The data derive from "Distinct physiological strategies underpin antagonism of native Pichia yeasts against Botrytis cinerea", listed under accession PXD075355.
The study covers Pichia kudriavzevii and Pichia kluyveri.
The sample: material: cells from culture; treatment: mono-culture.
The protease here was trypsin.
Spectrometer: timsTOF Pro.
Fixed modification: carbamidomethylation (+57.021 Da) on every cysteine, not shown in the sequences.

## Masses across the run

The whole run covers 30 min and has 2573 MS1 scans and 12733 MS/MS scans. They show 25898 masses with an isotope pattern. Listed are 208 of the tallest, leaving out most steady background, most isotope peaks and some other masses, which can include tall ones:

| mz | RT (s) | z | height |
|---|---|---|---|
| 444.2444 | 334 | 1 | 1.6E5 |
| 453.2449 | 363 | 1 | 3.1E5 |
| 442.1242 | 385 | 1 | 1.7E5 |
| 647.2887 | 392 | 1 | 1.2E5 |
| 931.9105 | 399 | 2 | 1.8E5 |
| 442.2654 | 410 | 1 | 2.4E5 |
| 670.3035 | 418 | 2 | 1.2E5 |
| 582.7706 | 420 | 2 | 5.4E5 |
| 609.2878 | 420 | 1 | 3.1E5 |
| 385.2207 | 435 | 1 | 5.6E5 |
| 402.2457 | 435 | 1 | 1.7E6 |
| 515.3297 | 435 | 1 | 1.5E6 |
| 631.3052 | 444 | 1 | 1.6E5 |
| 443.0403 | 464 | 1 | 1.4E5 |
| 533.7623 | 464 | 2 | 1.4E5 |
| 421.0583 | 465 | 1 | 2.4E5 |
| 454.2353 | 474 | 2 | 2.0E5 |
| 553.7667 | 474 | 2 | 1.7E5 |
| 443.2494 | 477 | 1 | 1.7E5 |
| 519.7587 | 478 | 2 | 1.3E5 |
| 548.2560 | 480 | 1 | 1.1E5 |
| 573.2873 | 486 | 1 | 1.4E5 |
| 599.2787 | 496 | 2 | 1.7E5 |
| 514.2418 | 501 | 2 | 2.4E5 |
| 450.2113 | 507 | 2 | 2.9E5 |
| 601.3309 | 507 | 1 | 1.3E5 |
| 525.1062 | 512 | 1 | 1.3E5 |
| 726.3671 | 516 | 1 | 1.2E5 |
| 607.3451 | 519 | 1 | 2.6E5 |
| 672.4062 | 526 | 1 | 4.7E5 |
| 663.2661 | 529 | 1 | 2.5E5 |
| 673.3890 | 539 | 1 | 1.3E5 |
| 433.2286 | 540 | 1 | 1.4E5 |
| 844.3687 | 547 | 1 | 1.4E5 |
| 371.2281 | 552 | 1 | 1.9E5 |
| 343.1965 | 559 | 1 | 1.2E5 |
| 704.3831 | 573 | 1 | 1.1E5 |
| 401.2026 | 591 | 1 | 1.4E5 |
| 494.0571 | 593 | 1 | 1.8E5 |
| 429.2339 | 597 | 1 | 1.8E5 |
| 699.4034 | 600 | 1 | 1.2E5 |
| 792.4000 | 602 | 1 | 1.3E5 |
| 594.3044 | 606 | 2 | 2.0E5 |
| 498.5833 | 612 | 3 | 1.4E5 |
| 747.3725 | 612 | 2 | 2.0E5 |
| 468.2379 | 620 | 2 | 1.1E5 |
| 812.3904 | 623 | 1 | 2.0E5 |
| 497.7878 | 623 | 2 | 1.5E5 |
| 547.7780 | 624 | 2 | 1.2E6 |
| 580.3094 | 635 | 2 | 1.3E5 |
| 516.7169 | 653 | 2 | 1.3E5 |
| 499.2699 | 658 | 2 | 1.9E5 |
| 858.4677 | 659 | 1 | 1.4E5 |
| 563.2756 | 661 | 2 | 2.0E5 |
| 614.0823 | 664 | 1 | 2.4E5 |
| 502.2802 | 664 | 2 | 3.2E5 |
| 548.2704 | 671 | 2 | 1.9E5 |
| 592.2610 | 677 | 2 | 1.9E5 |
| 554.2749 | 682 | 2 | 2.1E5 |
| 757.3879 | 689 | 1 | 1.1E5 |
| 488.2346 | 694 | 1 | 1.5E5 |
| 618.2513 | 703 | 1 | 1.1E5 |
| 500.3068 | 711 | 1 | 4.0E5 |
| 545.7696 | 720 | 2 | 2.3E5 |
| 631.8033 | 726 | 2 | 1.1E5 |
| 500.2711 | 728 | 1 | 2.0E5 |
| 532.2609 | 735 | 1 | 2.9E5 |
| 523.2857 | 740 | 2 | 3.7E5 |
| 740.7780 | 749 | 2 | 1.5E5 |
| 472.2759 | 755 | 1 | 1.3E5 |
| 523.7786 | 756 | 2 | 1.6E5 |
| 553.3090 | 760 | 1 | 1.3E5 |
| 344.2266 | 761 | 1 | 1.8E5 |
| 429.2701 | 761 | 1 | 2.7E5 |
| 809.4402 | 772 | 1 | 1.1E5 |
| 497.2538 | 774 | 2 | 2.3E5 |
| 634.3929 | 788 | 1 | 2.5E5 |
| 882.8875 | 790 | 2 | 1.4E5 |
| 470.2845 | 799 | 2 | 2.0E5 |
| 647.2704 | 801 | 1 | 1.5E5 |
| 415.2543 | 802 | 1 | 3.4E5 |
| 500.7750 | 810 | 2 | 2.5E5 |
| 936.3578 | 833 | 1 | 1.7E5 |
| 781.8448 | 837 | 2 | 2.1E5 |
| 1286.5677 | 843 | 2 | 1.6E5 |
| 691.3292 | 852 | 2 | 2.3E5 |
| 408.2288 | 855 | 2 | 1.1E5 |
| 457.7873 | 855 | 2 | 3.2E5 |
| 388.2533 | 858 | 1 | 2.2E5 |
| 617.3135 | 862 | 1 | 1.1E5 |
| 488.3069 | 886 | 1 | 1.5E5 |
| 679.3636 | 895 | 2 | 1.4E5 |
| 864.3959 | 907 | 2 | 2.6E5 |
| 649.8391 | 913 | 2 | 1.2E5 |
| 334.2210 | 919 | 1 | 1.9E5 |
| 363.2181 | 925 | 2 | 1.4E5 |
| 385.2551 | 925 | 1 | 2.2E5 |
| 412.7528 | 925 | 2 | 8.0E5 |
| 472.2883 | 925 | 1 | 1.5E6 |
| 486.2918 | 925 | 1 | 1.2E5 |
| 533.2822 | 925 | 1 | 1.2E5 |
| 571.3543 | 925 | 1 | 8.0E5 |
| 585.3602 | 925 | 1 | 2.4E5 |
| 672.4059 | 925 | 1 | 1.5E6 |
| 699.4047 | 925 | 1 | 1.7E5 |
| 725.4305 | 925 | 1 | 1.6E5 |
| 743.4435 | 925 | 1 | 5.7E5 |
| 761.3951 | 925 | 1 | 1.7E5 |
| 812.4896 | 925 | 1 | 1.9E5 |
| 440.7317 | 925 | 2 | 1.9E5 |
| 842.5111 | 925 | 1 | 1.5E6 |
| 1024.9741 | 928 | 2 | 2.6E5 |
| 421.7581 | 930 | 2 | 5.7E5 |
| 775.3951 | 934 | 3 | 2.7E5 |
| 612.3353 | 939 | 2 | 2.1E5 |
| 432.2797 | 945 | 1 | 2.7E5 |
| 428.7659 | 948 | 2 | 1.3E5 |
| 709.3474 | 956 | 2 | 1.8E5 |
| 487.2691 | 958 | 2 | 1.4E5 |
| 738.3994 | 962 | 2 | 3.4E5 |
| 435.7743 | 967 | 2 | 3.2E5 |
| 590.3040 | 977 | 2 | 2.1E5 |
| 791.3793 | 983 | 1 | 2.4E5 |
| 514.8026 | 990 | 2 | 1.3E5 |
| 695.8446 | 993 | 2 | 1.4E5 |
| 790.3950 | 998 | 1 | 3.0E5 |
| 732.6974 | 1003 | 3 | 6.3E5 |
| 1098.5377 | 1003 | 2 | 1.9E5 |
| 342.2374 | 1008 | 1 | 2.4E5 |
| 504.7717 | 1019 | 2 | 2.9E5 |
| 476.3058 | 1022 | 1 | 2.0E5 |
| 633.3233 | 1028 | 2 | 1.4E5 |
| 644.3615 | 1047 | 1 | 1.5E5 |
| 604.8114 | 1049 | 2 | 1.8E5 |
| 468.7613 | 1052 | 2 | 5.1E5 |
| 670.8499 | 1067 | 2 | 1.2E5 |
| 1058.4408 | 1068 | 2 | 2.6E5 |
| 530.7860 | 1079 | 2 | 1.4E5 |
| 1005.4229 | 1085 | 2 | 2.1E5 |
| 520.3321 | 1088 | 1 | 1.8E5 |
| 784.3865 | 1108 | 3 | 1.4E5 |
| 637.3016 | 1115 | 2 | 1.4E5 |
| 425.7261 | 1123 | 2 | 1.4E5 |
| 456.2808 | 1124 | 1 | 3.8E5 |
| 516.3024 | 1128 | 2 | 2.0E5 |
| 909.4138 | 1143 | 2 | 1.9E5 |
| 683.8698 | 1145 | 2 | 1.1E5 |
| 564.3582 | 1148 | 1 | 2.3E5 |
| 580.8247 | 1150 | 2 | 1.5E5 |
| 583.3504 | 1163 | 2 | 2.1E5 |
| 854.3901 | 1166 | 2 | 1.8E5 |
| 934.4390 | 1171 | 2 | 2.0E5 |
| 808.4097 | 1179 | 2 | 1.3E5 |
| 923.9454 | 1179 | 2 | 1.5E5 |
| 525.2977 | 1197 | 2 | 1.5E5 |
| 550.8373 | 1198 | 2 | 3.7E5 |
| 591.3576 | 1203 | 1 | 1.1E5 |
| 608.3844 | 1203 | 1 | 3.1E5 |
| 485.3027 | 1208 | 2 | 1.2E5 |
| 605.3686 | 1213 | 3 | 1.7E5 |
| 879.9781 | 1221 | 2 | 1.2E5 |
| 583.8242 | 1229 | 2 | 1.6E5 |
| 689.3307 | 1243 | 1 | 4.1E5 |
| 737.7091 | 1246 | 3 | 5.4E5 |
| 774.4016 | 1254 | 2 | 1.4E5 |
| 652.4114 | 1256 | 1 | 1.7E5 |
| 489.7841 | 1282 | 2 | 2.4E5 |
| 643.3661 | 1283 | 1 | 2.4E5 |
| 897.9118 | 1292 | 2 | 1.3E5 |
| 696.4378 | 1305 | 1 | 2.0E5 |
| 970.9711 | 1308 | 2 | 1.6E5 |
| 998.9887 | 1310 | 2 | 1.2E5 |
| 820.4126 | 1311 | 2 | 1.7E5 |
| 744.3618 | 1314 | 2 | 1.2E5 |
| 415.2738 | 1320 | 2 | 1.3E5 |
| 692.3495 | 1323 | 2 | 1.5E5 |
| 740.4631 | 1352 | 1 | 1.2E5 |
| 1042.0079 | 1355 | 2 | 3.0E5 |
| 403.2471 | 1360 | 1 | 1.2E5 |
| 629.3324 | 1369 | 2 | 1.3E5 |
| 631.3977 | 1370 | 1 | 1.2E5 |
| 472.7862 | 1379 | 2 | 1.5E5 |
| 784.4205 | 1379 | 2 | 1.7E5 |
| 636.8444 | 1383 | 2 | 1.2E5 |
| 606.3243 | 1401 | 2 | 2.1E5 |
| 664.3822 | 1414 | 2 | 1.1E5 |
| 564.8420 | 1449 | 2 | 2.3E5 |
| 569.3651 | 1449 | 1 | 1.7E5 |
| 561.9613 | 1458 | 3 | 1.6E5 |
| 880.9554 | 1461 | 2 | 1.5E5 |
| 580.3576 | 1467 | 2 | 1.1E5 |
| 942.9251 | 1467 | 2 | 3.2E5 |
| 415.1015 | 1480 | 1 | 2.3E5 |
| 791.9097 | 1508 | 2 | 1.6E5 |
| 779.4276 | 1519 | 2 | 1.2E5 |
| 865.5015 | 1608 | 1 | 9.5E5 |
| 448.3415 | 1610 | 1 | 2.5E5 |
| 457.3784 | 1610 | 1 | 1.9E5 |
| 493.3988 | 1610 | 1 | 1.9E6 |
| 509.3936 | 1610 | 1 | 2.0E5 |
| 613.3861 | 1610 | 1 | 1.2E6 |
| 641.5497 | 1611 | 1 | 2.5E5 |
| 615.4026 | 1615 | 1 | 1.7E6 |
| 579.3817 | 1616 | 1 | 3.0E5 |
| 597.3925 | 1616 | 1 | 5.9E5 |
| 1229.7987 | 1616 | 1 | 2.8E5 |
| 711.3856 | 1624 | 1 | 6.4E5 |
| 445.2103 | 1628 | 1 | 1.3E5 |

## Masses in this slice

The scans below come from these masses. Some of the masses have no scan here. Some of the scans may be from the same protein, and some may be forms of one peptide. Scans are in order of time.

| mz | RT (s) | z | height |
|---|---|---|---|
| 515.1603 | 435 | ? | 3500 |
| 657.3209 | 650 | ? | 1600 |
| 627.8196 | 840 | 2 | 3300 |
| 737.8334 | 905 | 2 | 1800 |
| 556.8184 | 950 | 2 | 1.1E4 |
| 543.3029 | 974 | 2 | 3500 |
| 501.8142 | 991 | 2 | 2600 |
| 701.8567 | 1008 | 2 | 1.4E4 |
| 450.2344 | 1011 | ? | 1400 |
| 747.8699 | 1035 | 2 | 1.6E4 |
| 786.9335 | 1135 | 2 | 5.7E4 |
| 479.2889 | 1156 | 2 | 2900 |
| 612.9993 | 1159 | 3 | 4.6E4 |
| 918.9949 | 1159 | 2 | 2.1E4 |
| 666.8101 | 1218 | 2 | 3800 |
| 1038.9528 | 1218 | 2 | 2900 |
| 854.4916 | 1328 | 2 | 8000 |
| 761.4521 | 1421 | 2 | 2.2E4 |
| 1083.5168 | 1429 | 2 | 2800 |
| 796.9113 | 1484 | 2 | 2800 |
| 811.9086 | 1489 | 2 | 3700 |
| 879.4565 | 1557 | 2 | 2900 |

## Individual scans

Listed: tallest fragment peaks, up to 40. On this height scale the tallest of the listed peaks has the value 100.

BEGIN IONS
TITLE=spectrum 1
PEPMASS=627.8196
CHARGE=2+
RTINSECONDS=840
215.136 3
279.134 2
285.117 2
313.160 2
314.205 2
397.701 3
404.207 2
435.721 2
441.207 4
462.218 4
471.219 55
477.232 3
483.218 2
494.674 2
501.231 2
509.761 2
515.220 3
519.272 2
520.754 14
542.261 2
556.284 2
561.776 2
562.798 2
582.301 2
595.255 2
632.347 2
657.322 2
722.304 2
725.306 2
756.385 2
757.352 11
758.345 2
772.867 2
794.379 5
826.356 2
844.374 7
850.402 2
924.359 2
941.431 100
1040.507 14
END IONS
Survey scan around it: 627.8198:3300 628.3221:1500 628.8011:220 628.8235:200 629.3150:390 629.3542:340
Match: TIVPSGASTGVHE
Estimated confidence: 99%
Protein: phosphopyruvate hydratase (DAPK24_038570, A0AAV5R7L3)
Peak labels: 215.136 is b2, 285.117 is y2, 314.205 is b3, 441.207 is y4, 462.218 is y10-H2O^2, 471.219 is y10^2, 501.231 is int PSGAST, 520.754 is y11^2, 542.261 is y5, 757.352 is y8, 826.356 is y9-H2O, 844.374 is y9, 941.431 is y10, 1040.507 is y11

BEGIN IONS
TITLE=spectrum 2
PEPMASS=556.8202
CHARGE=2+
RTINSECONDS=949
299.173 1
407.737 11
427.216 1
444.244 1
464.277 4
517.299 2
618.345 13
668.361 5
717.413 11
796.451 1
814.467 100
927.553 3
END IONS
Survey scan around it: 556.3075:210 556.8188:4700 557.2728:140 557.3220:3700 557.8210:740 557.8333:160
Match: ANIPVTEQLK
Estimated confidence: 99%
Protein: phosphopyruvate hydratase (DAPK24_038570, A0AAV5R7L3)
Peak labels: 299.173 is b3, 407.737 is y7^2, 427.216 is int PVTE, 464.277 is y8^2, 517.299 is y4, 618.345 is y5, 668.361 is int PVTEQL, 717.413 is y6, 796.451 is y7-H2O, 814.467 is y7, 927.553 is y8

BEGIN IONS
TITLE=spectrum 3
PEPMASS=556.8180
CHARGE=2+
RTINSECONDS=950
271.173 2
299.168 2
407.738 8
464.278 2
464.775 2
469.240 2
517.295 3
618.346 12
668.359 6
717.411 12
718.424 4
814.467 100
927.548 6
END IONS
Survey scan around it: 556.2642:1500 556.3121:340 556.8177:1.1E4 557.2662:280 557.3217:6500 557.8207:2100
Same precursor as scan 2 and at about the same time. The peaks in common include scan 2's b3, y4, y5, y6, y7, y7^2, y8 and y8^2.
Match: ANIPVTEQLK
Estimated confidence: 99%
Protein: phosphopyruvate hydratase (DAPK24_038570, A0AAV5R7L3)
Peak labels: 271.173 is a3, 299.168 is b3, 407.738 is y7^2, 464.278 is y8^2, 517.295 is y4, 618.346 is y5, 668.359 is int PVTEQL, 717.411 is y6, 814.467 is y7, 927.548 is y8

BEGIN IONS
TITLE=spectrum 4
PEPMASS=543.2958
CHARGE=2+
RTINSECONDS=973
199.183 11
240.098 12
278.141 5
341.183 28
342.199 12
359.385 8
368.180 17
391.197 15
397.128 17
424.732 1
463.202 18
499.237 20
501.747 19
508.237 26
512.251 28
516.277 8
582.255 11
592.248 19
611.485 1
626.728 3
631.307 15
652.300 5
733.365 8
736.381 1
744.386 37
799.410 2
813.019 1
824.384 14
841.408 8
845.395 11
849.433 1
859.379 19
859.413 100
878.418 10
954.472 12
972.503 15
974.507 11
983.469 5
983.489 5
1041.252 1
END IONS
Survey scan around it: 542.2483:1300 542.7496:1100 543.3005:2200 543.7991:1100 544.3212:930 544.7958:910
Match: LIDLDGTPNK
Estimated confidence: 99%
Protein: phosphopyruvate hydratase (DAPK24_038570, A0AAV5R7L3)
Peak labels: 199.183 is a2, 341.183 is y3-NH3, 342.199 is b3, 516.277 is y5, 631.307 is y6, 744.386 is y7, 841.408 is y8-H2O, 859.413 is y8, 954.472 is y9-H2O, 972.503 is y9

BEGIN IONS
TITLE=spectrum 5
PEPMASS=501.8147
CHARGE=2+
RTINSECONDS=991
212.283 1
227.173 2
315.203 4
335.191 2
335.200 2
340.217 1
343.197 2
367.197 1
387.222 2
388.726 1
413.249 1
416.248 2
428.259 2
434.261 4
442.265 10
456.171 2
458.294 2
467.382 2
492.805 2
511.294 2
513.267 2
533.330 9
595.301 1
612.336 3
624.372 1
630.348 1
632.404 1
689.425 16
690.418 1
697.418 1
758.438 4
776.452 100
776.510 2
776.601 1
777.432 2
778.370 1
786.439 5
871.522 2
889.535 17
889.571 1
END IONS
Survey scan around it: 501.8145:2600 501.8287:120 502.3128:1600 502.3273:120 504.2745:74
Match: ILSGVVVSTK
Estimated confidence: 99%
Protein: Ribosomal 40S subunit protein S11B (DAPK24_010050, A0AAV5QZF8)
Peak labels: 227.173 is b2, 335.191 is y3, 343.197 is int SGVV, 387.222 is int VVST, 388.726 is y8^2, 416.248 is y4-H2O, 434.261 is y4, 492.805 is prec-H2O^2, 533.330 is y5, 632.404 is y6, 689.425 is y7, 758.438 is y8-H2O, 776.452 is y8, 871.522 is y9-H2O, 889.535 is y9

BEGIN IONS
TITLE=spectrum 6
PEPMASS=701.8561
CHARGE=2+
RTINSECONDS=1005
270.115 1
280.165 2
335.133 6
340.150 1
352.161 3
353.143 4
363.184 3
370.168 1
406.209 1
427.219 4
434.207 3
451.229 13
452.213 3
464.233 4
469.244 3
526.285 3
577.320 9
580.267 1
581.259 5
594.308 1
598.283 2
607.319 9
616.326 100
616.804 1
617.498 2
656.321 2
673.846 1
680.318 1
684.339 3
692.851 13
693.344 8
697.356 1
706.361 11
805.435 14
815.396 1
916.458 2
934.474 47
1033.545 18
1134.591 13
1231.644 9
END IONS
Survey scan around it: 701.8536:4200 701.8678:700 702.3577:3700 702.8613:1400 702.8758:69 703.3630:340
Match: GNPTVEVELTTDK
Estimated confidence: 99%
Protein: phosphopyruvate hydratase (DAPK24_038570, A0AAV5R7L3)
Peak labels: 352.161 is b4-H2O, 353.143 is b4-NH3, 363.184 is y3, 370.168 is b4, 427.219 is int PTVE, 451.229 is b5-H2O, 452.213 is b5-NH3, 464.233 is y4, 469.244 is b5, 526.285 is int PTVEV, 577.320 is y5, 580.267 is b6-H2O, 581.259 is b6-NH3, 598.283 is b6, 607.319 is y11-H2O^2, 616.326 is y11^2, 680.318 is b7-NH3, 692.851 is prec-H2O^2, 693.344 is prec-NH3^2, 697.356 is b7, 706.361 is y6, 805.435 is y7, 916.458 is y8-H2O, 934.474 is y8, 1033.545 is y9, 1134.591 is y10, 1231.644 is y11

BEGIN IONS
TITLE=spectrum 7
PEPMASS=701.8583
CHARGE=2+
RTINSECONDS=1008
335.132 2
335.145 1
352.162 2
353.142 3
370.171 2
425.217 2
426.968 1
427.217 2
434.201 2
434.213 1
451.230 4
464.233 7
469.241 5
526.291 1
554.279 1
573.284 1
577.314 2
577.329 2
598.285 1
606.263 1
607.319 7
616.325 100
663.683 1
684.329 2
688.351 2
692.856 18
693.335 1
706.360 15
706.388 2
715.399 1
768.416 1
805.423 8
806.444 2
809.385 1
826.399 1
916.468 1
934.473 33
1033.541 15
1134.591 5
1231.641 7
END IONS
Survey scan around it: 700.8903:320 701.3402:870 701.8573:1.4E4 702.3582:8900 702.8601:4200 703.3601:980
The same precursor as scan 6 and at about the same time. Shared peaks include that scan's y5, y6, y7, y8, y9, y10, y11 and y11^2.
Match: GNPTVEVELTTDK
Estimated confidence: 99%
Protein: phosphopyruvate hydratase (DAPK24_038570, A0AAV5R7L3)
Peak labels: 352.162 is b4-H2O, 353.142 is b4-NH3, 370.171 is b4, 427.217 is int PTVE, 451.230 is b5-H2O, 464.233 is y4, 469.241 is b5, 577.314 is y5, 598.285 is b6, 607.319 is y11-H2O^2, 616.325 is y11^2, 688.351 is y6-H2O, 692.856 is prec-H2O^2, 693.335 is prec-NH3^2, 706.360 is y6, 805.423 is y7, 826.399 is b8, 916.468 is y8-H2O, 934.473 is y8, 1033.541 is y9, 1134.591 is y10, 1231.641 is y11

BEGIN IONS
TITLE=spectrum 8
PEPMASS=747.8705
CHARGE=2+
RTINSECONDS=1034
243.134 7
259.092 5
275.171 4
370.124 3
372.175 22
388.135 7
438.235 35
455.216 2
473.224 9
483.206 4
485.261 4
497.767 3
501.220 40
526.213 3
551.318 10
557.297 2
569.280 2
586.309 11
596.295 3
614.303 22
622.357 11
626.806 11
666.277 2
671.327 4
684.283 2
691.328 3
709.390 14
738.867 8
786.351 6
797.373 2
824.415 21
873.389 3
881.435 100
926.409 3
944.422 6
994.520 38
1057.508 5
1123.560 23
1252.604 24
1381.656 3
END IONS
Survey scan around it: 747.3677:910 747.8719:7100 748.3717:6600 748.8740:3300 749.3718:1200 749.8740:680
Match: IEEELGDSAIYAGK
Estimated confidence: 99%
Protein: phosphopyruvate hydratase (DAPK24_038570, A0AAV5R7L3)
Peak labels: 243.134 is b2, 259.092 is int EE, 275.171 is y3, 370.124 is int EEE-H2O, 372.175 is b3, 388.135 is int EEE, 438.235 is y4, 473.224 is a4, 483.206 is b4-H2O, 497.767 is y10^2, 501.220 is b4, 551.318 is y5, 586.309 is a5, 596.295 is b5-H2O, 614.303 is b5, 622.357 is y6, 626.806 is y12^2, 671.327 is b6, 691.328 is y13^2, 709.390 is y7, 738.867 is prec-H2O^2, 786.351 is b7, 824.415 is y8, 873.389 is b8, 881.435 is y9, 926.409 is b9-H2O, 944.422 is b9, 994.520 is y10, 1057.508 is b10, 1123.560 is y11, 1252.604 is y12, 1381.656 is y13

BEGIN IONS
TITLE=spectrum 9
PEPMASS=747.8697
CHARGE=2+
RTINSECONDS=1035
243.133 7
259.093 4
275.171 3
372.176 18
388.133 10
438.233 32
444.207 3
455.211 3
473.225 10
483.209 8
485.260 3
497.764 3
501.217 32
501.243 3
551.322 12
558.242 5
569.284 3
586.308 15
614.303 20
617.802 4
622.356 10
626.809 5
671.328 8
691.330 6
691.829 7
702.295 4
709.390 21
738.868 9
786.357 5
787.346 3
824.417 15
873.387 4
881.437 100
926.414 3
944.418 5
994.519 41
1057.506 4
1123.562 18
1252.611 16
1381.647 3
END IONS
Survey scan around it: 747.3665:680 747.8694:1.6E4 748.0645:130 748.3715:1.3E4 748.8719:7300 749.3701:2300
The same precursor as scan 8 and at about the same time. Shared peaks include scan 8's y9, y10, y10^2, y11, y12, y12^2, y13 and y13^2.
Match: IEEELGDSAIYAGK
Estimated confidence: 99%
Protein: phosphopyruvate hydratase (DAPK24_038570, A0AAV5R7L3)
Peak labels: 243.133 is b2, 259.093 is int EE, 275.171 is y3, 372.176 is b3, 388.133 is int EEE, 438.233 is y4, 473.225 is a4, 483.209 is b4-H2O, 497.764 is y10^2, 501.217 is b4, 551.322 is y5, 586.308 is a5, 614.303 is b5, 617.802 is y12-H2O^2, 622.356 is y6, 626.809 is y12^2, 671.328 is b6, 691.330 is y13^2, 691.829 is y13^2 13C, 709.390 is y7, 738.868 is prec-H2O^2, 786.357 is b7, 824.417 is y8, 873.387 is b8, 881.437 is y9, 926.414 is b9-H2O, 944.418 is b9, 994.519 is y10, 1057.506 is b10, 1123.562 is y11, 1252.611 is y12, 1381.647 is y13

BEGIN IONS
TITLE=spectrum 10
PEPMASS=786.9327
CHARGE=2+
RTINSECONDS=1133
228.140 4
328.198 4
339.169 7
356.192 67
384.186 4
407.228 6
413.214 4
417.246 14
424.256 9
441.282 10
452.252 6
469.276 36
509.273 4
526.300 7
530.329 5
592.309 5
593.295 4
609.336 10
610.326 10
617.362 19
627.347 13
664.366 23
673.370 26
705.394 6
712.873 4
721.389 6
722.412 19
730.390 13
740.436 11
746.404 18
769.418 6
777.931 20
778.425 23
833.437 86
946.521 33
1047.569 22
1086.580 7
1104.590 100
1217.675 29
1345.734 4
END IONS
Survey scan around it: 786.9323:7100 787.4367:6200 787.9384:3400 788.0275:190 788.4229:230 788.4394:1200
Match: INQIGTISESIQAAK
Estimated confidence: 99%
Protein: phosphopyruvate hydratase (DAPK24_038570, A0AAV5R7L3)
Peak labels: 328.198 is a3, 339.169 is b3-NH3, 356.192 is b3, 413.214 is int NQIG, 417.246 is y4, 441.282 is a4, 452.252 is b4-NH3, 469.276 is b4, 509.273 is b5-NH3, 526.300 is b5, 530.329 is y5, 609.336 is y12^2, 610.326 is b6-NH3, 617.362 is y6, 627.347 is b6, 664.366 is y13-H2O^2, 673.370 is y13^2, 721.389 is y14-H2O^2, 730.390 is y14^2, 740.436 is b7, 746.404 is y7, 777.931 is prec-H2O^2, 778.425 is prec-NH3^2, 833.437 is y8, 946.521 is y9, 1047.569 is y10, 1086.580 is y11-H2O, 1104.590 is y11, 1217.675 is y12, 1345.734 is y13

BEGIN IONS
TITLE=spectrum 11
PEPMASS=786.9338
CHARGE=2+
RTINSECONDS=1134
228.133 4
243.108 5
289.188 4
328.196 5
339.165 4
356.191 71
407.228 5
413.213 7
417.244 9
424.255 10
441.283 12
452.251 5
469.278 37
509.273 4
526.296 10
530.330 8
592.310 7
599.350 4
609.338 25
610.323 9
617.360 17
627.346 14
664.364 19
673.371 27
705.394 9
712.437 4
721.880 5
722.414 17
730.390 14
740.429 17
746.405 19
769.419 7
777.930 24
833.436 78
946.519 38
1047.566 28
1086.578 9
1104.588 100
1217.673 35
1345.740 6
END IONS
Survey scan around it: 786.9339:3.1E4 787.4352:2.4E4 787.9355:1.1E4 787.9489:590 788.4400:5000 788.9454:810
Same precursor as scan 10 and at about the same time. Recurring here: that scan's y9, y10, y11, y12, y12^2, y13, y13^2 and y14^2.
Match: INQIGTISESIQAAK
Estimated confidence: 99%
Protein: phosphopyruvate hydratase (DAPK24_038570, A0AAV5R7L3)
Peak labels: 228.133 is b2, 243.108 is int NQ, 289.188 is y3, 328.196 is a3, 339.165 is b3-NH3, 356.191 is b3, 413.213 is int NQIG, 417.244 is y4, 441.283 is a4, 452.251 is b4-NH3, 469.278 is b4, 509.273 is b5-NH3, 526.296 is b5, 530.330 is y5, 599.350 is y6-H2O, 609.338 is y12^2, 610.323 is b6-NH3, 617.360 is y6, 627.346 is b6, 664.364 is y13-H2O^2, 673.371 is y13^2, 712.437 is a7, 721.880 is y14-NH3^2, 722.414 is b7-H2O, 730.390 is y14^2, 740.429 is b7, 746.405 is y7, 777.930 is prec-H2O^2, 833.436 is y8, 946.519 is y9, 1047.566 is y10, 1086.578 is y11-H2O, 1104.588 is y11, 1217.673 is y12, 1345.740 is y13

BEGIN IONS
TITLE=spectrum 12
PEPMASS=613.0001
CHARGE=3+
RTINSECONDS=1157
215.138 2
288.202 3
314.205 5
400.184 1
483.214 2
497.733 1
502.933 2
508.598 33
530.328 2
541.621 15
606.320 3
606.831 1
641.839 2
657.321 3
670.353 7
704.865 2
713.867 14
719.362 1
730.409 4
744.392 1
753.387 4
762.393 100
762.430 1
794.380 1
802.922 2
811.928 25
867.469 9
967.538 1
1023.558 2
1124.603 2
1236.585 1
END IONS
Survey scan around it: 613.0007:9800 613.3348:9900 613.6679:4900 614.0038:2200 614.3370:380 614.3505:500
Compared with scan 1, this peptide measures about 582.35 Da heavier. The peaks in common include that scan's b2 and b3. Moved by the same mass, divided by the ion's charge: that scan's y2 to 867.469 (y7 here), y4 to 1023.558 (y9 here), y5 to 1124.603 (y10 here), y10^2 to 762.393 (y15^2 here), y11^2 to 811.928 (y16^2 here).
Match: TIVPSGASTGVHEALELR
Estimated confidence: 99%
Protein: phosphopyruvate hydratase (DAPK24_038570, A0AAV5R7L3)
Peak labels: 215.138 is b2, 288.202 is y2, 314.205 is b3, 400.184 is int PSGAS, 508.598 is y15^3, 530.328 is y4, 541.621 is y16^3, 606.320 is y11^2, 641.839 is y12^2, 670.353 is y13^2, 704.865 is y14-H2O^2, 713.867 is y14^2, 730.409 is y6, 753.387 is y15-H2O^2, 762.393 is y15^2, 802.922 is y16-H2O^2, 811.928 is y16^2, 867.469 is y7, 1023.558 is y9, 1124.603 is y10

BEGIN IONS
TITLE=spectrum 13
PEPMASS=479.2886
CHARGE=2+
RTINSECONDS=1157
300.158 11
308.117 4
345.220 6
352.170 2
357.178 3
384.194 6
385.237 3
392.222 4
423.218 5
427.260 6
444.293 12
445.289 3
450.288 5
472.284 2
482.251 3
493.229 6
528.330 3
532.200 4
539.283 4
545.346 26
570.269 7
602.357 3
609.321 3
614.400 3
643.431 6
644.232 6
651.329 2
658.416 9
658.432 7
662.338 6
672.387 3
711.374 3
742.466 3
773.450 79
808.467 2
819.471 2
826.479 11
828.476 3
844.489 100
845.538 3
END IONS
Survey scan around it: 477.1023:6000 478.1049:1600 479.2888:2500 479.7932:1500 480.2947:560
Match: IADLTVGLR
Estimated confidence: 99%
Protein: phosphopyruvate hydratase (DAPK24_038570, A0AAV5R7L3)
Peak labels: 300.158 is b3, 345.220 is y3, 427.260 is y4-NH3, 444.293 is y4, 545.346 is y5, 658.432 is y6, 773.450 is y7, 826.479 is y8-H2O, 844.489 is y8

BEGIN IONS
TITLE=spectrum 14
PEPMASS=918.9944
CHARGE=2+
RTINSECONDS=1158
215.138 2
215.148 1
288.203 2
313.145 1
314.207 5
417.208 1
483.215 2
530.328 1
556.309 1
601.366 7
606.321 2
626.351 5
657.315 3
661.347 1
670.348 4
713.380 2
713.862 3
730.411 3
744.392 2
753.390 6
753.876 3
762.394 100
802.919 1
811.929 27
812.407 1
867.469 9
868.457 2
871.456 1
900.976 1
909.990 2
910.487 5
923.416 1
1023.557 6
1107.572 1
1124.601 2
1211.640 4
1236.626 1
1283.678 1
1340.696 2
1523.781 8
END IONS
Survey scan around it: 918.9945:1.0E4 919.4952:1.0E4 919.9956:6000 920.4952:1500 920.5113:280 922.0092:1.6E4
The same neutral mass as scan 12, in a different charge state and at about the same time. The peaks in common include scan 12's y7, y9, y10, y11^2, y13^2, y14^2, y15^2 and y16^2.
Match: TIVPSGASTGVHEALELR
Estimated confidence: 99%
Protein: phosphopyruvate hydratase (DAPK24_038570, A0AAV5R7L3)
Peak labels: 215.138 is b2, 288.203 is y2, 314.207 is b3, 530.328 is y4, 601.366 is y5, 606.321 is y11^2, 626.351 is b7, 661.347 is y13-H2O^2, 670.348 is y13^2, 713.380 is b8, 713.862 is y14^2, 730.411 is y6, 753.390 is y15-H2O^2, 753.876 is y15-NH3^2, 762.394 is y15^2, 802.919 is y16-H2O^2, 811.929 is y16^2, 867.469 is y7, 871.456 is b10, 909.990 is prec-H2O^2, 910.487 is prec-NH3^2, 1023.557 is y9, 1107.572 is b12, 1124.601 is y10, 1211.640 is y11, 1236.626 is b13, 1523.781 is y15

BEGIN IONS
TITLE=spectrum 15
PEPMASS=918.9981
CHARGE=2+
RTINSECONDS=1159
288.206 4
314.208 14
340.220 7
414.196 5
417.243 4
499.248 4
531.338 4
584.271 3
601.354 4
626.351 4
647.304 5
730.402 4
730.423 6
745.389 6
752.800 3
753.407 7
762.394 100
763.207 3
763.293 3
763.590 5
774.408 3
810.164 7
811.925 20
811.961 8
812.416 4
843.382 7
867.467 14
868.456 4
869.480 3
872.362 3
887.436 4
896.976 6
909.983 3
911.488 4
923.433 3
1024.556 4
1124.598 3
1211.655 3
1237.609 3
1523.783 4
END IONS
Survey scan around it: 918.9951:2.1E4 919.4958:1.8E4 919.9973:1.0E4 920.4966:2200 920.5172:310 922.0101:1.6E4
Same neutral mass as scan 12, at another charge and at about the same time. Shared peaks include scan 12's b3, y2, y6, y7, y10, y15^2 and y16^2.
Match: TIVPSGASTGVHEALELR
Estimated confidence: 99%
Protein: phosphopyruvate hydratase (DAPK24_038570, A0AAV5R7L3)
Peak labels: 288.206 is y2, 314.208 is b3, 417.243 is y3, 626.351 is b7, 730.402 is y6, 762.394 is y15^2, 811.925 is y16^2, 867.467 is y7, 868.456 is y17^2, 909.983 is prec-H2O^2, 1124.598 is y10, 1211.655 is y11, 1523.783 is y15

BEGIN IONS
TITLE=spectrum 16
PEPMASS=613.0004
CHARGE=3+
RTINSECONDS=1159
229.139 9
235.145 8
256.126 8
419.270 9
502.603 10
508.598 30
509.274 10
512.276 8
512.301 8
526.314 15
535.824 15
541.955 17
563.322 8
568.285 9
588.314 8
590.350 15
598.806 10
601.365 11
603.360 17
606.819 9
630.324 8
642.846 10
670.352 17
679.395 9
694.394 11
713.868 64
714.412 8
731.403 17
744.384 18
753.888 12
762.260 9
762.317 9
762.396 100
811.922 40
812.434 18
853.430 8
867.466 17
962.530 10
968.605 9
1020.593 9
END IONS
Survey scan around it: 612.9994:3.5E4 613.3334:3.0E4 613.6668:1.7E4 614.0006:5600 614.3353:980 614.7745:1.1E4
The same precursor as scan 12 and at about the same time. Shared peaks include that scan's y7, y13^2, y14^2, y15^2, y15^3 and y16^2.
Match: TIVPSGASTGVHEALELR
Estimated confidence: 90%
Protein: phosphopyruvate hydratase (DAPK24_038570, A0AAV5R7L3)
Peak labels: 508.598 is y15^3, 512.276 is y9^2, 601.365 is y5, 670.352 is y13^2, 713.868 is y14^2, 753.888 is y15-NH3^2, 762.396 is y15^2, 811.922 is y16^2, 853.430 is b10-H2O, 867.466 is y7

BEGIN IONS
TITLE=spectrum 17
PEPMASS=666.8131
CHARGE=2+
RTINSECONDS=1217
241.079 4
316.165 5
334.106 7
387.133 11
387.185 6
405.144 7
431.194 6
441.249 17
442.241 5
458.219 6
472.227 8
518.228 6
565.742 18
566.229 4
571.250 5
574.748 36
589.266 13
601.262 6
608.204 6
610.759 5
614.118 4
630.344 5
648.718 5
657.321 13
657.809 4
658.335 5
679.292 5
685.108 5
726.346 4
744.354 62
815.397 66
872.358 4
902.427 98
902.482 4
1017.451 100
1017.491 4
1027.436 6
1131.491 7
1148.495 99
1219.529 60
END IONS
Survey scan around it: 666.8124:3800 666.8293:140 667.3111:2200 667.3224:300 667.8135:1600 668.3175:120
Match: IAMDSASSEFFK
Estimated confidence: 99%
Protein: phosphopyruvate hydratase (DAPK24_038570, A0AAV5R7L3)
Peak labels: 316.165 is b3, 334.106 is int MDS, 405.144 is int AMDS, 431.194 is b4, 441.249 is y3, 518.228 is b5, 565.742 is y10-H2O^2, 566.229 is y10-NH3^2, 571.250 is b6-H2O, 574.748 is y10^2, 589.266 is b6, 601.262 is y11-H2O^2, 657.321 is y5, 657.809 is prec-H2O^2, 726.346 is y6-H2O, 744.354 is y6, 815.397 is y7, 902.427 is y8, 1017.451 is y9, 1148.495 is y10, 1219.529 is y11

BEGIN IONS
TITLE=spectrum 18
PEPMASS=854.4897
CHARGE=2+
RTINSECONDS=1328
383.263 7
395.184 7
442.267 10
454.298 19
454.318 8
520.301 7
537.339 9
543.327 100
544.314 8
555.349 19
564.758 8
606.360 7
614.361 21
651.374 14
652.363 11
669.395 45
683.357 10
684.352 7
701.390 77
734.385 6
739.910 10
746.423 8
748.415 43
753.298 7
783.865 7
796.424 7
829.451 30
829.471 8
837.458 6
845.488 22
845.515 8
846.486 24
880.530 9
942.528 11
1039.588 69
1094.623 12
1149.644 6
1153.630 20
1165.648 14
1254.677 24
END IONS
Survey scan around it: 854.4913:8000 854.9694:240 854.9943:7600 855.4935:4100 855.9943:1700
Match: VLLGATNPLQSAPGTIR
Estimated confidence: 99%
Protein: Nucleoside diphosphate kinase (DAPK24_000780, A0AAV5QW88)
Peak labels: 383.263 is b4, 454.298 is b5, 520.301 is y10^2, 537.339 is b6-H2O, 543.327 is y5, 555.349 is b6, 614.361 is y6, 651.374 is b7-H2O, 652.363 is b7-NH3, 669.395 is b7, 683.357 is y14-NH3^2, 701.390 is y7, 739.910 is y15-NH3^2, 748.415 is y15^2, 829.451 is y8, 845.488 is prec-H2O^2, 942.528 is y9, 1039.588 is y10, 1094.623 is b11, 1153.630 is y11, 1165.648 is b12, 1254.677 is y12

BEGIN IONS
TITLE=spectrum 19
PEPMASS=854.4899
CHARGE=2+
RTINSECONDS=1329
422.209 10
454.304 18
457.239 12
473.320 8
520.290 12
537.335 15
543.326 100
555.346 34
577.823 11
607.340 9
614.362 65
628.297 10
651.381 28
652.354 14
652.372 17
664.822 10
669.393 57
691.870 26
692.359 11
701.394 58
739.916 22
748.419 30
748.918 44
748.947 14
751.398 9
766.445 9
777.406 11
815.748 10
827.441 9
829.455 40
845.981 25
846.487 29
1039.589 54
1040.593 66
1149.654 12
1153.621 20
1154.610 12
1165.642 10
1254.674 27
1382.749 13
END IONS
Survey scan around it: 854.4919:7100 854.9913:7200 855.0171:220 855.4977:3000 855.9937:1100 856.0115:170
The same precursor as scan 18 and at about the same time. The peaks in common include scan 18's y6, y7, y8, y10, y10^2, y11, y12 and y15^2.
Match: VLLGATNPLQSAPGTIR
Estimated confidence: 99%
Protein: Nucleoside diphosphate kinase (DAPK24_000780, A0AAV5QW88)
Peak labels: 454.304 is b5, 520.290 is y10^2, 537.335 is b6-H2O, 543.326 is y5, 555.346 is b6, 614.362 is y6, 651.381 is b7-H2O, 652.372 is b7-NH3, 669.393 is b7, 691.870 is y14^2, 701.394 is y7, 739.916 is y15-NH3^2, 748.419 is y15^2, 748.918 is y15^2 13C, 766.445 is b8, 829.455 is y8, 845.981 is prec-NH3^2, 846.487 is prec-NH3^2 13C, 1039.589 is y10, 1040.593 is y10 13C, 1153.621 is y11, 1165.642 is b12, 1254.674 is y12, 1382.749 is y14

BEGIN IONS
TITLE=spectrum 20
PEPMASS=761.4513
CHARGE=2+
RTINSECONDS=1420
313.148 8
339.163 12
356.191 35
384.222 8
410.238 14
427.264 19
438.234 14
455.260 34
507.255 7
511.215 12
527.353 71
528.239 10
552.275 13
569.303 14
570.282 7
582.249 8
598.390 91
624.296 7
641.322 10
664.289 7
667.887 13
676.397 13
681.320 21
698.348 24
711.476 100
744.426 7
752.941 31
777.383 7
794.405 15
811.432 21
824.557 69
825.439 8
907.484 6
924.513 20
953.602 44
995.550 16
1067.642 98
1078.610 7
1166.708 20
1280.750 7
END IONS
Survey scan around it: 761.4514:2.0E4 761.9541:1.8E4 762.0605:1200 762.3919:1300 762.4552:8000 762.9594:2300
Match: AVANVNEIIAPAVLK
Estimated confidence: 99%
Protein: phosphopyruvate hydratase (DAPK24_038570, A0AAV5R7L3)
Peak labels: 339.163 is b4-NH3, 356.191 is b4, 384.222 is int VANV, 427.264 is a5, 438.234 is b5-NH3, 455.260 is b5, 527.353 is y5, 552.275 is b6-NH3, 569.303 is b6, 598.390 is y6, 667.887 is y13-NH3^2, 676.397 is y13^2, 681.320 is b7-NH3, 698.348 is b7, 711.476 is y7, 752.941 is prec-NH3^2, 794.405 is b8-NH3, 811.432 is b8, 824.557 is y8, 907.484 is b9-NH3, 924.513 is b9, 953.602 is y9, 995.550 is b10, 1067.642 is y10, 1166.708 is y11, 1280.750 is y12

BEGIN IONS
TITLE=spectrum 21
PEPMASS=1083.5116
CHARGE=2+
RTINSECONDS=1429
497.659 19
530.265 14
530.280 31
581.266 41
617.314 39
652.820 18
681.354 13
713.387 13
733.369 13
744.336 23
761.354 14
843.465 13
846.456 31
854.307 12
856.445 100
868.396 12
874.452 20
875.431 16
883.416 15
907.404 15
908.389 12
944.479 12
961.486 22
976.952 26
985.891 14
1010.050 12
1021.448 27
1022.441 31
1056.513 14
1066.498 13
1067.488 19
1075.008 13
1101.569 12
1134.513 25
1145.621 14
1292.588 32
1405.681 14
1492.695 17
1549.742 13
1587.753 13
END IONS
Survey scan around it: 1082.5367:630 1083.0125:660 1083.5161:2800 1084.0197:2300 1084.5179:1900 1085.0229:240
Match: TISDLSGSISALNYYNEYR
Estimated confidence: 90%
Protein: Rax2 protein (DAPK24_004080, A0AAV5QX40)
Peak labels: 530.280 is b5, 581.266 is y4, 617.314 is b6, 733.369 is a8, 744.336 is y5, 761.354 is b8, 846.456 is a9, 856.445 is b9-H2O, 874.452 is b9, 875.431 is y15^2, 907.404 is y6, 961.486 is b10, 1021.448 is y7, 1075.008 is prec-NH3^2, 1134.513 is y8, 1145.621 is b12, 1292.588 is y10, 1405.681 is y11, 1492.695 is y12, 1549.742 is y13

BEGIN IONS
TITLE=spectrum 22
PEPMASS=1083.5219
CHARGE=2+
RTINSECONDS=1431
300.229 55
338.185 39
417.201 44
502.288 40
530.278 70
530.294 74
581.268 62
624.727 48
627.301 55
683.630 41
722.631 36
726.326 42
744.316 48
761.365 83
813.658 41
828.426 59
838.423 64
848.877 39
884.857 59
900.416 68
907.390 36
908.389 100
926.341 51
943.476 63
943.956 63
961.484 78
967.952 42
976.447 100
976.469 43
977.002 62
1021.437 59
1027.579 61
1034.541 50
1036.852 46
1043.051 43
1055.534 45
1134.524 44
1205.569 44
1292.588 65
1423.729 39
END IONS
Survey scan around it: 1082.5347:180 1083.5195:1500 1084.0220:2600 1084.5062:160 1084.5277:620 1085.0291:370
The same precursor as scan 21 and at about the same time. The peaks in common include scan 21's b5, b8, b10, y4, y6, y7, y8 and y10.
Match: TISDLSGSISALNYYNEYR
Estimated confidence: 99%
Protein: Rax2 protein (DAPK24_004080, A0AAV5QX40)
Peak labels: 338.185 is y2, 417.201 is b4, 502.288 is a5, 530.278 is b5, 581.268 is y4, 726.326 is y5-H2O, 761.365 is b8, 907.390 is y6, 943.476 is b10-H2O, 961.484 is b10, 967.952 is y17-NH3^2, 976.447 is y17^2, 1021.437 is y7, 1134.524 is y8, 1205.569 is y9, 1292.588 is y10

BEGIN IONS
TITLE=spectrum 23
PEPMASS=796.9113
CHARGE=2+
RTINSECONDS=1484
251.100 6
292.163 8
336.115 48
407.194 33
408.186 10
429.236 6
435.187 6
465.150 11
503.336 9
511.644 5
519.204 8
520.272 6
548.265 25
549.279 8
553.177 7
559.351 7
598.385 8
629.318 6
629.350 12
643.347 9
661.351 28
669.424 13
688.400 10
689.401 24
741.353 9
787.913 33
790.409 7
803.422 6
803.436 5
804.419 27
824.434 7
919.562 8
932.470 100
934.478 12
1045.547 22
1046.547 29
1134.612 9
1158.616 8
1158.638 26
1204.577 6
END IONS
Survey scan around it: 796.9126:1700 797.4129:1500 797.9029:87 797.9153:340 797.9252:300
Match: DYGVLLEDEGITLR
Estimated confidence: 99%
Protein: thioredoxin-dependent peroxiredoxin (DAPK24_024670, A0AAV5R4J7)
Peak labels: 251.100 is a2, 336.115 is b3, 435.187 is b4, 520.272 is a5, 548.265 is b5, 559.351 is y5, 629.350 is y11^2, 643.347 is b6-H2O, 661.351 is b6, 688.400 is y6, 787.913 is prec-H2O^2, 790.409 is b7, 803.422 is y7, 932.470 is y8, 1045.547 is y9, 1046.547 is y9 13C, 1158.638 is y10, 1204.577 is b11

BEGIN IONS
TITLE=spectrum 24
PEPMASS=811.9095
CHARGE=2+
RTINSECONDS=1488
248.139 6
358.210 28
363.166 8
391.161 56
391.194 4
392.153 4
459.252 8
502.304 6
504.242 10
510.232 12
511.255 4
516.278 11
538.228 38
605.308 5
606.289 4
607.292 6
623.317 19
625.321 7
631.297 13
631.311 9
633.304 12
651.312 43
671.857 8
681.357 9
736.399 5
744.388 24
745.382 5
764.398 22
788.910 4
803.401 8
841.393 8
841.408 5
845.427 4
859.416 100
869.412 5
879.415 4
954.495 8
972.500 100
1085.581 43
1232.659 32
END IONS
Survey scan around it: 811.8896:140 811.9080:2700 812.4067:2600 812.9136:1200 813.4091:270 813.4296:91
Against scan 4, this peptide measures about 537.23 Da heavier. The peaks in common include scan 4's y5, y6, y7, y8 and y9. Moved by the same mass: scan 4's b3 to 879.415 (b7 here).
Match: FDQFLIDLDGTPNK
Estimated confidence: 99%
Protein: phosphopyruvate hydratase (DAPK24_038570, A0AAV5R7L3)
Peak labels: 358.210 is y3, 363.166 is a3, 391.161 is b3, 459.252 is y4, 502.304 is int QFLI, 504.242 is int DQFL, 510.232 is a4, 516.278 is y5, 538.228 is b4, 623.317 is a5, 631.311 is y6, 633.304 is b5-H2O, 651.312 is b5, 671.857 is y12-H2O^2, 736.399 is a6, 744.388 is y7, 764.398 is b6, 803.401 is prec-NH3^2, 841.408 is y8-H2O, 859.416 is y8, 879.415 is b7, 954.495 is y9-H2O, 972.500 is y9, 1085.581 is y10, 1232.659 is y11

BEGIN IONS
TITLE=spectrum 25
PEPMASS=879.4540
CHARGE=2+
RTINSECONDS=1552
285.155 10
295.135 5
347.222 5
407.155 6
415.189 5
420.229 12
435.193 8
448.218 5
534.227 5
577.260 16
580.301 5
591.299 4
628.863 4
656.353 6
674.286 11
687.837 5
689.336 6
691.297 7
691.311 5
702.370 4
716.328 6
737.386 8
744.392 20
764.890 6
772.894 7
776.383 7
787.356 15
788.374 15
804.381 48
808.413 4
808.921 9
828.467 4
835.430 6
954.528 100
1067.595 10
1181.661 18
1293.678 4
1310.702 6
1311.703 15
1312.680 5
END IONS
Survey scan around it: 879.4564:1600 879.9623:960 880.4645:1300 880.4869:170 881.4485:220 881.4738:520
Match: AAAAYENLPLYAYISK
Estimated confidence: 99%
Protein: phosphopyruvate hydratase (DAPK24_038570, A0AAV5R7L3)
Peak labels: 285.155 is b4, 347.222 is y3, 407.155 is int YEN, 448.218 is b5, 577.260 is b6, 674.286 is b7-NH3, 691.311 is b7, 737.386 is y12^2, 744.392 is y6, 772.894 is y13^2, 787.356 is b8-NH3, 804.381 is b8, 808.413 is y14^2, 835.430 is y15-NH3^2, 954.528 is y8, 1067.595 is y9, 1181.661 is y10, 1293.678 is y11-NH3, 1310.702 is y11

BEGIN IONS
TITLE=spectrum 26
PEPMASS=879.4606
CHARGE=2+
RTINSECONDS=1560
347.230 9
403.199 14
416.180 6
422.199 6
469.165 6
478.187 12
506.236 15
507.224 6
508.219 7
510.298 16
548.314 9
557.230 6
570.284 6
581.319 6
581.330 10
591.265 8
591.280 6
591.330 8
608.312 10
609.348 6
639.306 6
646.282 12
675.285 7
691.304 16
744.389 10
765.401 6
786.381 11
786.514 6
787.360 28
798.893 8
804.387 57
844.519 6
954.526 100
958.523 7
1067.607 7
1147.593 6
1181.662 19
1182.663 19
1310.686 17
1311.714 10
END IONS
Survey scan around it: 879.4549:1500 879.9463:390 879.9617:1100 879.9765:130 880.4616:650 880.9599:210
The same precursor as scan 25 and at about the same time. Recurring here: scan 25's b7, b8, y3, y6, y8, y9, y10 and y11.
Match: AAAAYENLPLYAYISK
Estimated confidence: 99%
Protein: phosphopyruvate hydratase (DAPK24_038570, A0AAV5R7L3)
Peak labels: 347.230 is y3, 510.298 is y4, 581.330 is y5, 591.330 is y10^2, 691.304 is b7, 744.389 is y6, 786.381 is b8-H2O, 787.360 is b8-NH3, 804.387 is b8, 954.526 is y8, 1067.607 is y9, 1181.662 is y10, 1182.663 is y10 13C, 1310.686 is y11

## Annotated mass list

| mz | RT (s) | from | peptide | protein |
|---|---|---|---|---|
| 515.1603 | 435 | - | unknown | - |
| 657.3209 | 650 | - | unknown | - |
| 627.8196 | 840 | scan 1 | TIVPSGASTGVHE | phosphopyruvate hydratase (A0AAV5R7L3) |
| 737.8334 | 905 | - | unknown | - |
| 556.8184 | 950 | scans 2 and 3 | ANIPVTEQLK | phosphopyruvate hydratase (A0AAV5R7L3) |
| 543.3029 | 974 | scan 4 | LIDLDGTPNK | phosphopyruvate hydratase (A0AAV5R7L3) |
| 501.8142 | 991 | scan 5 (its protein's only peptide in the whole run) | ILSGVVVSTK | Ribosomal 40S subunit protein S11B (A0AAV5QZF8) (rests on one peptide) |
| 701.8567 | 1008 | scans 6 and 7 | GNPTVEVELTTDK | phosphopyruvate hydratase (A0AAV5R7L3) |
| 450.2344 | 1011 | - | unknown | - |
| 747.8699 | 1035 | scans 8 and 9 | IEEELGDSAIYAGK | phosphopyruvate hydratase (A0AAV5R7L3) |
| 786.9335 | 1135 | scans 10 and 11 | INQIGTISESIQAAK | phosphopyruvate hydratase (A0AAV5R7L3) |
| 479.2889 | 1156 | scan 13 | IADLTVGLR | phosphopyruvate hydratase (A0AAV5R7L3) |
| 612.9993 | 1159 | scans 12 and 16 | TIVPSGASTGVHEALELR | phosphopyruvate hydratase (A0AAV5R7L3) |
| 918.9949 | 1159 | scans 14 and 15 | TIVPSGASTGVHEALELR | phosphopyruvate hydratase (A0AAV5R7L3) |
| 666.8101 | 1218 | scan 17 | IAMDSASSEFFK | phosphopyruvate hydratase (A0AAV5R7L3) |
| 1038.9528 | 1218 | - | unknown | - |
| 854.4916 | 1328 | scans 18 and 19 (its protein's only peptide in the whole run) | VLLGATNPLQSAPGTIR | Nucleoside diphosphate kinase (A0AAV5QW88) (rests on one peptide) |
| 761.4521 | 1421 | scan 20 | AVANVNEIIAPAVLK | phosphopyruvate hydratase (A0AAV5R7L3) |
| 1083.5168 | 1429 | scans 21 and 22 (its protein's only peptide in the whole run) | TISDLSGSISALNYYNEYR | Rax2 protein (A0AAV5QX40) (rests on one peptide) |
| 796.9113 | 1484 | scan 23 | DYGVLLEDEGITLR | thioredoxin-dependent peroxiredoxin (A0AAV5R4J7) |
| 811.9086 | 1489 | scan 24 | FDQFLIDLDGTPNK | phosphopyruvate hydratase (A0AAV5R7L3) |
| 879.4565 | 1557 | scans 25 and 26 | AAAAYENLPLYAYISK | phosphopyruvate hydratase (A0AAV5R7L3) |

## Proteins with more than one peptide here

- Scans 1, 2, 3, 4, 6, 7, 8, 9, 10, 11, 12, 13, 14, 15, 16, 17, 20, 24, 25 and 26: 12 peptides of phosphopyruvate hydratase (DAPK24_038570, A0AAV5R7L3). These scans cover residues 17-29, 34-51, 66-104, 122-137, 244-255, 347-361, 384-392 and 416-429 of its 437 residues.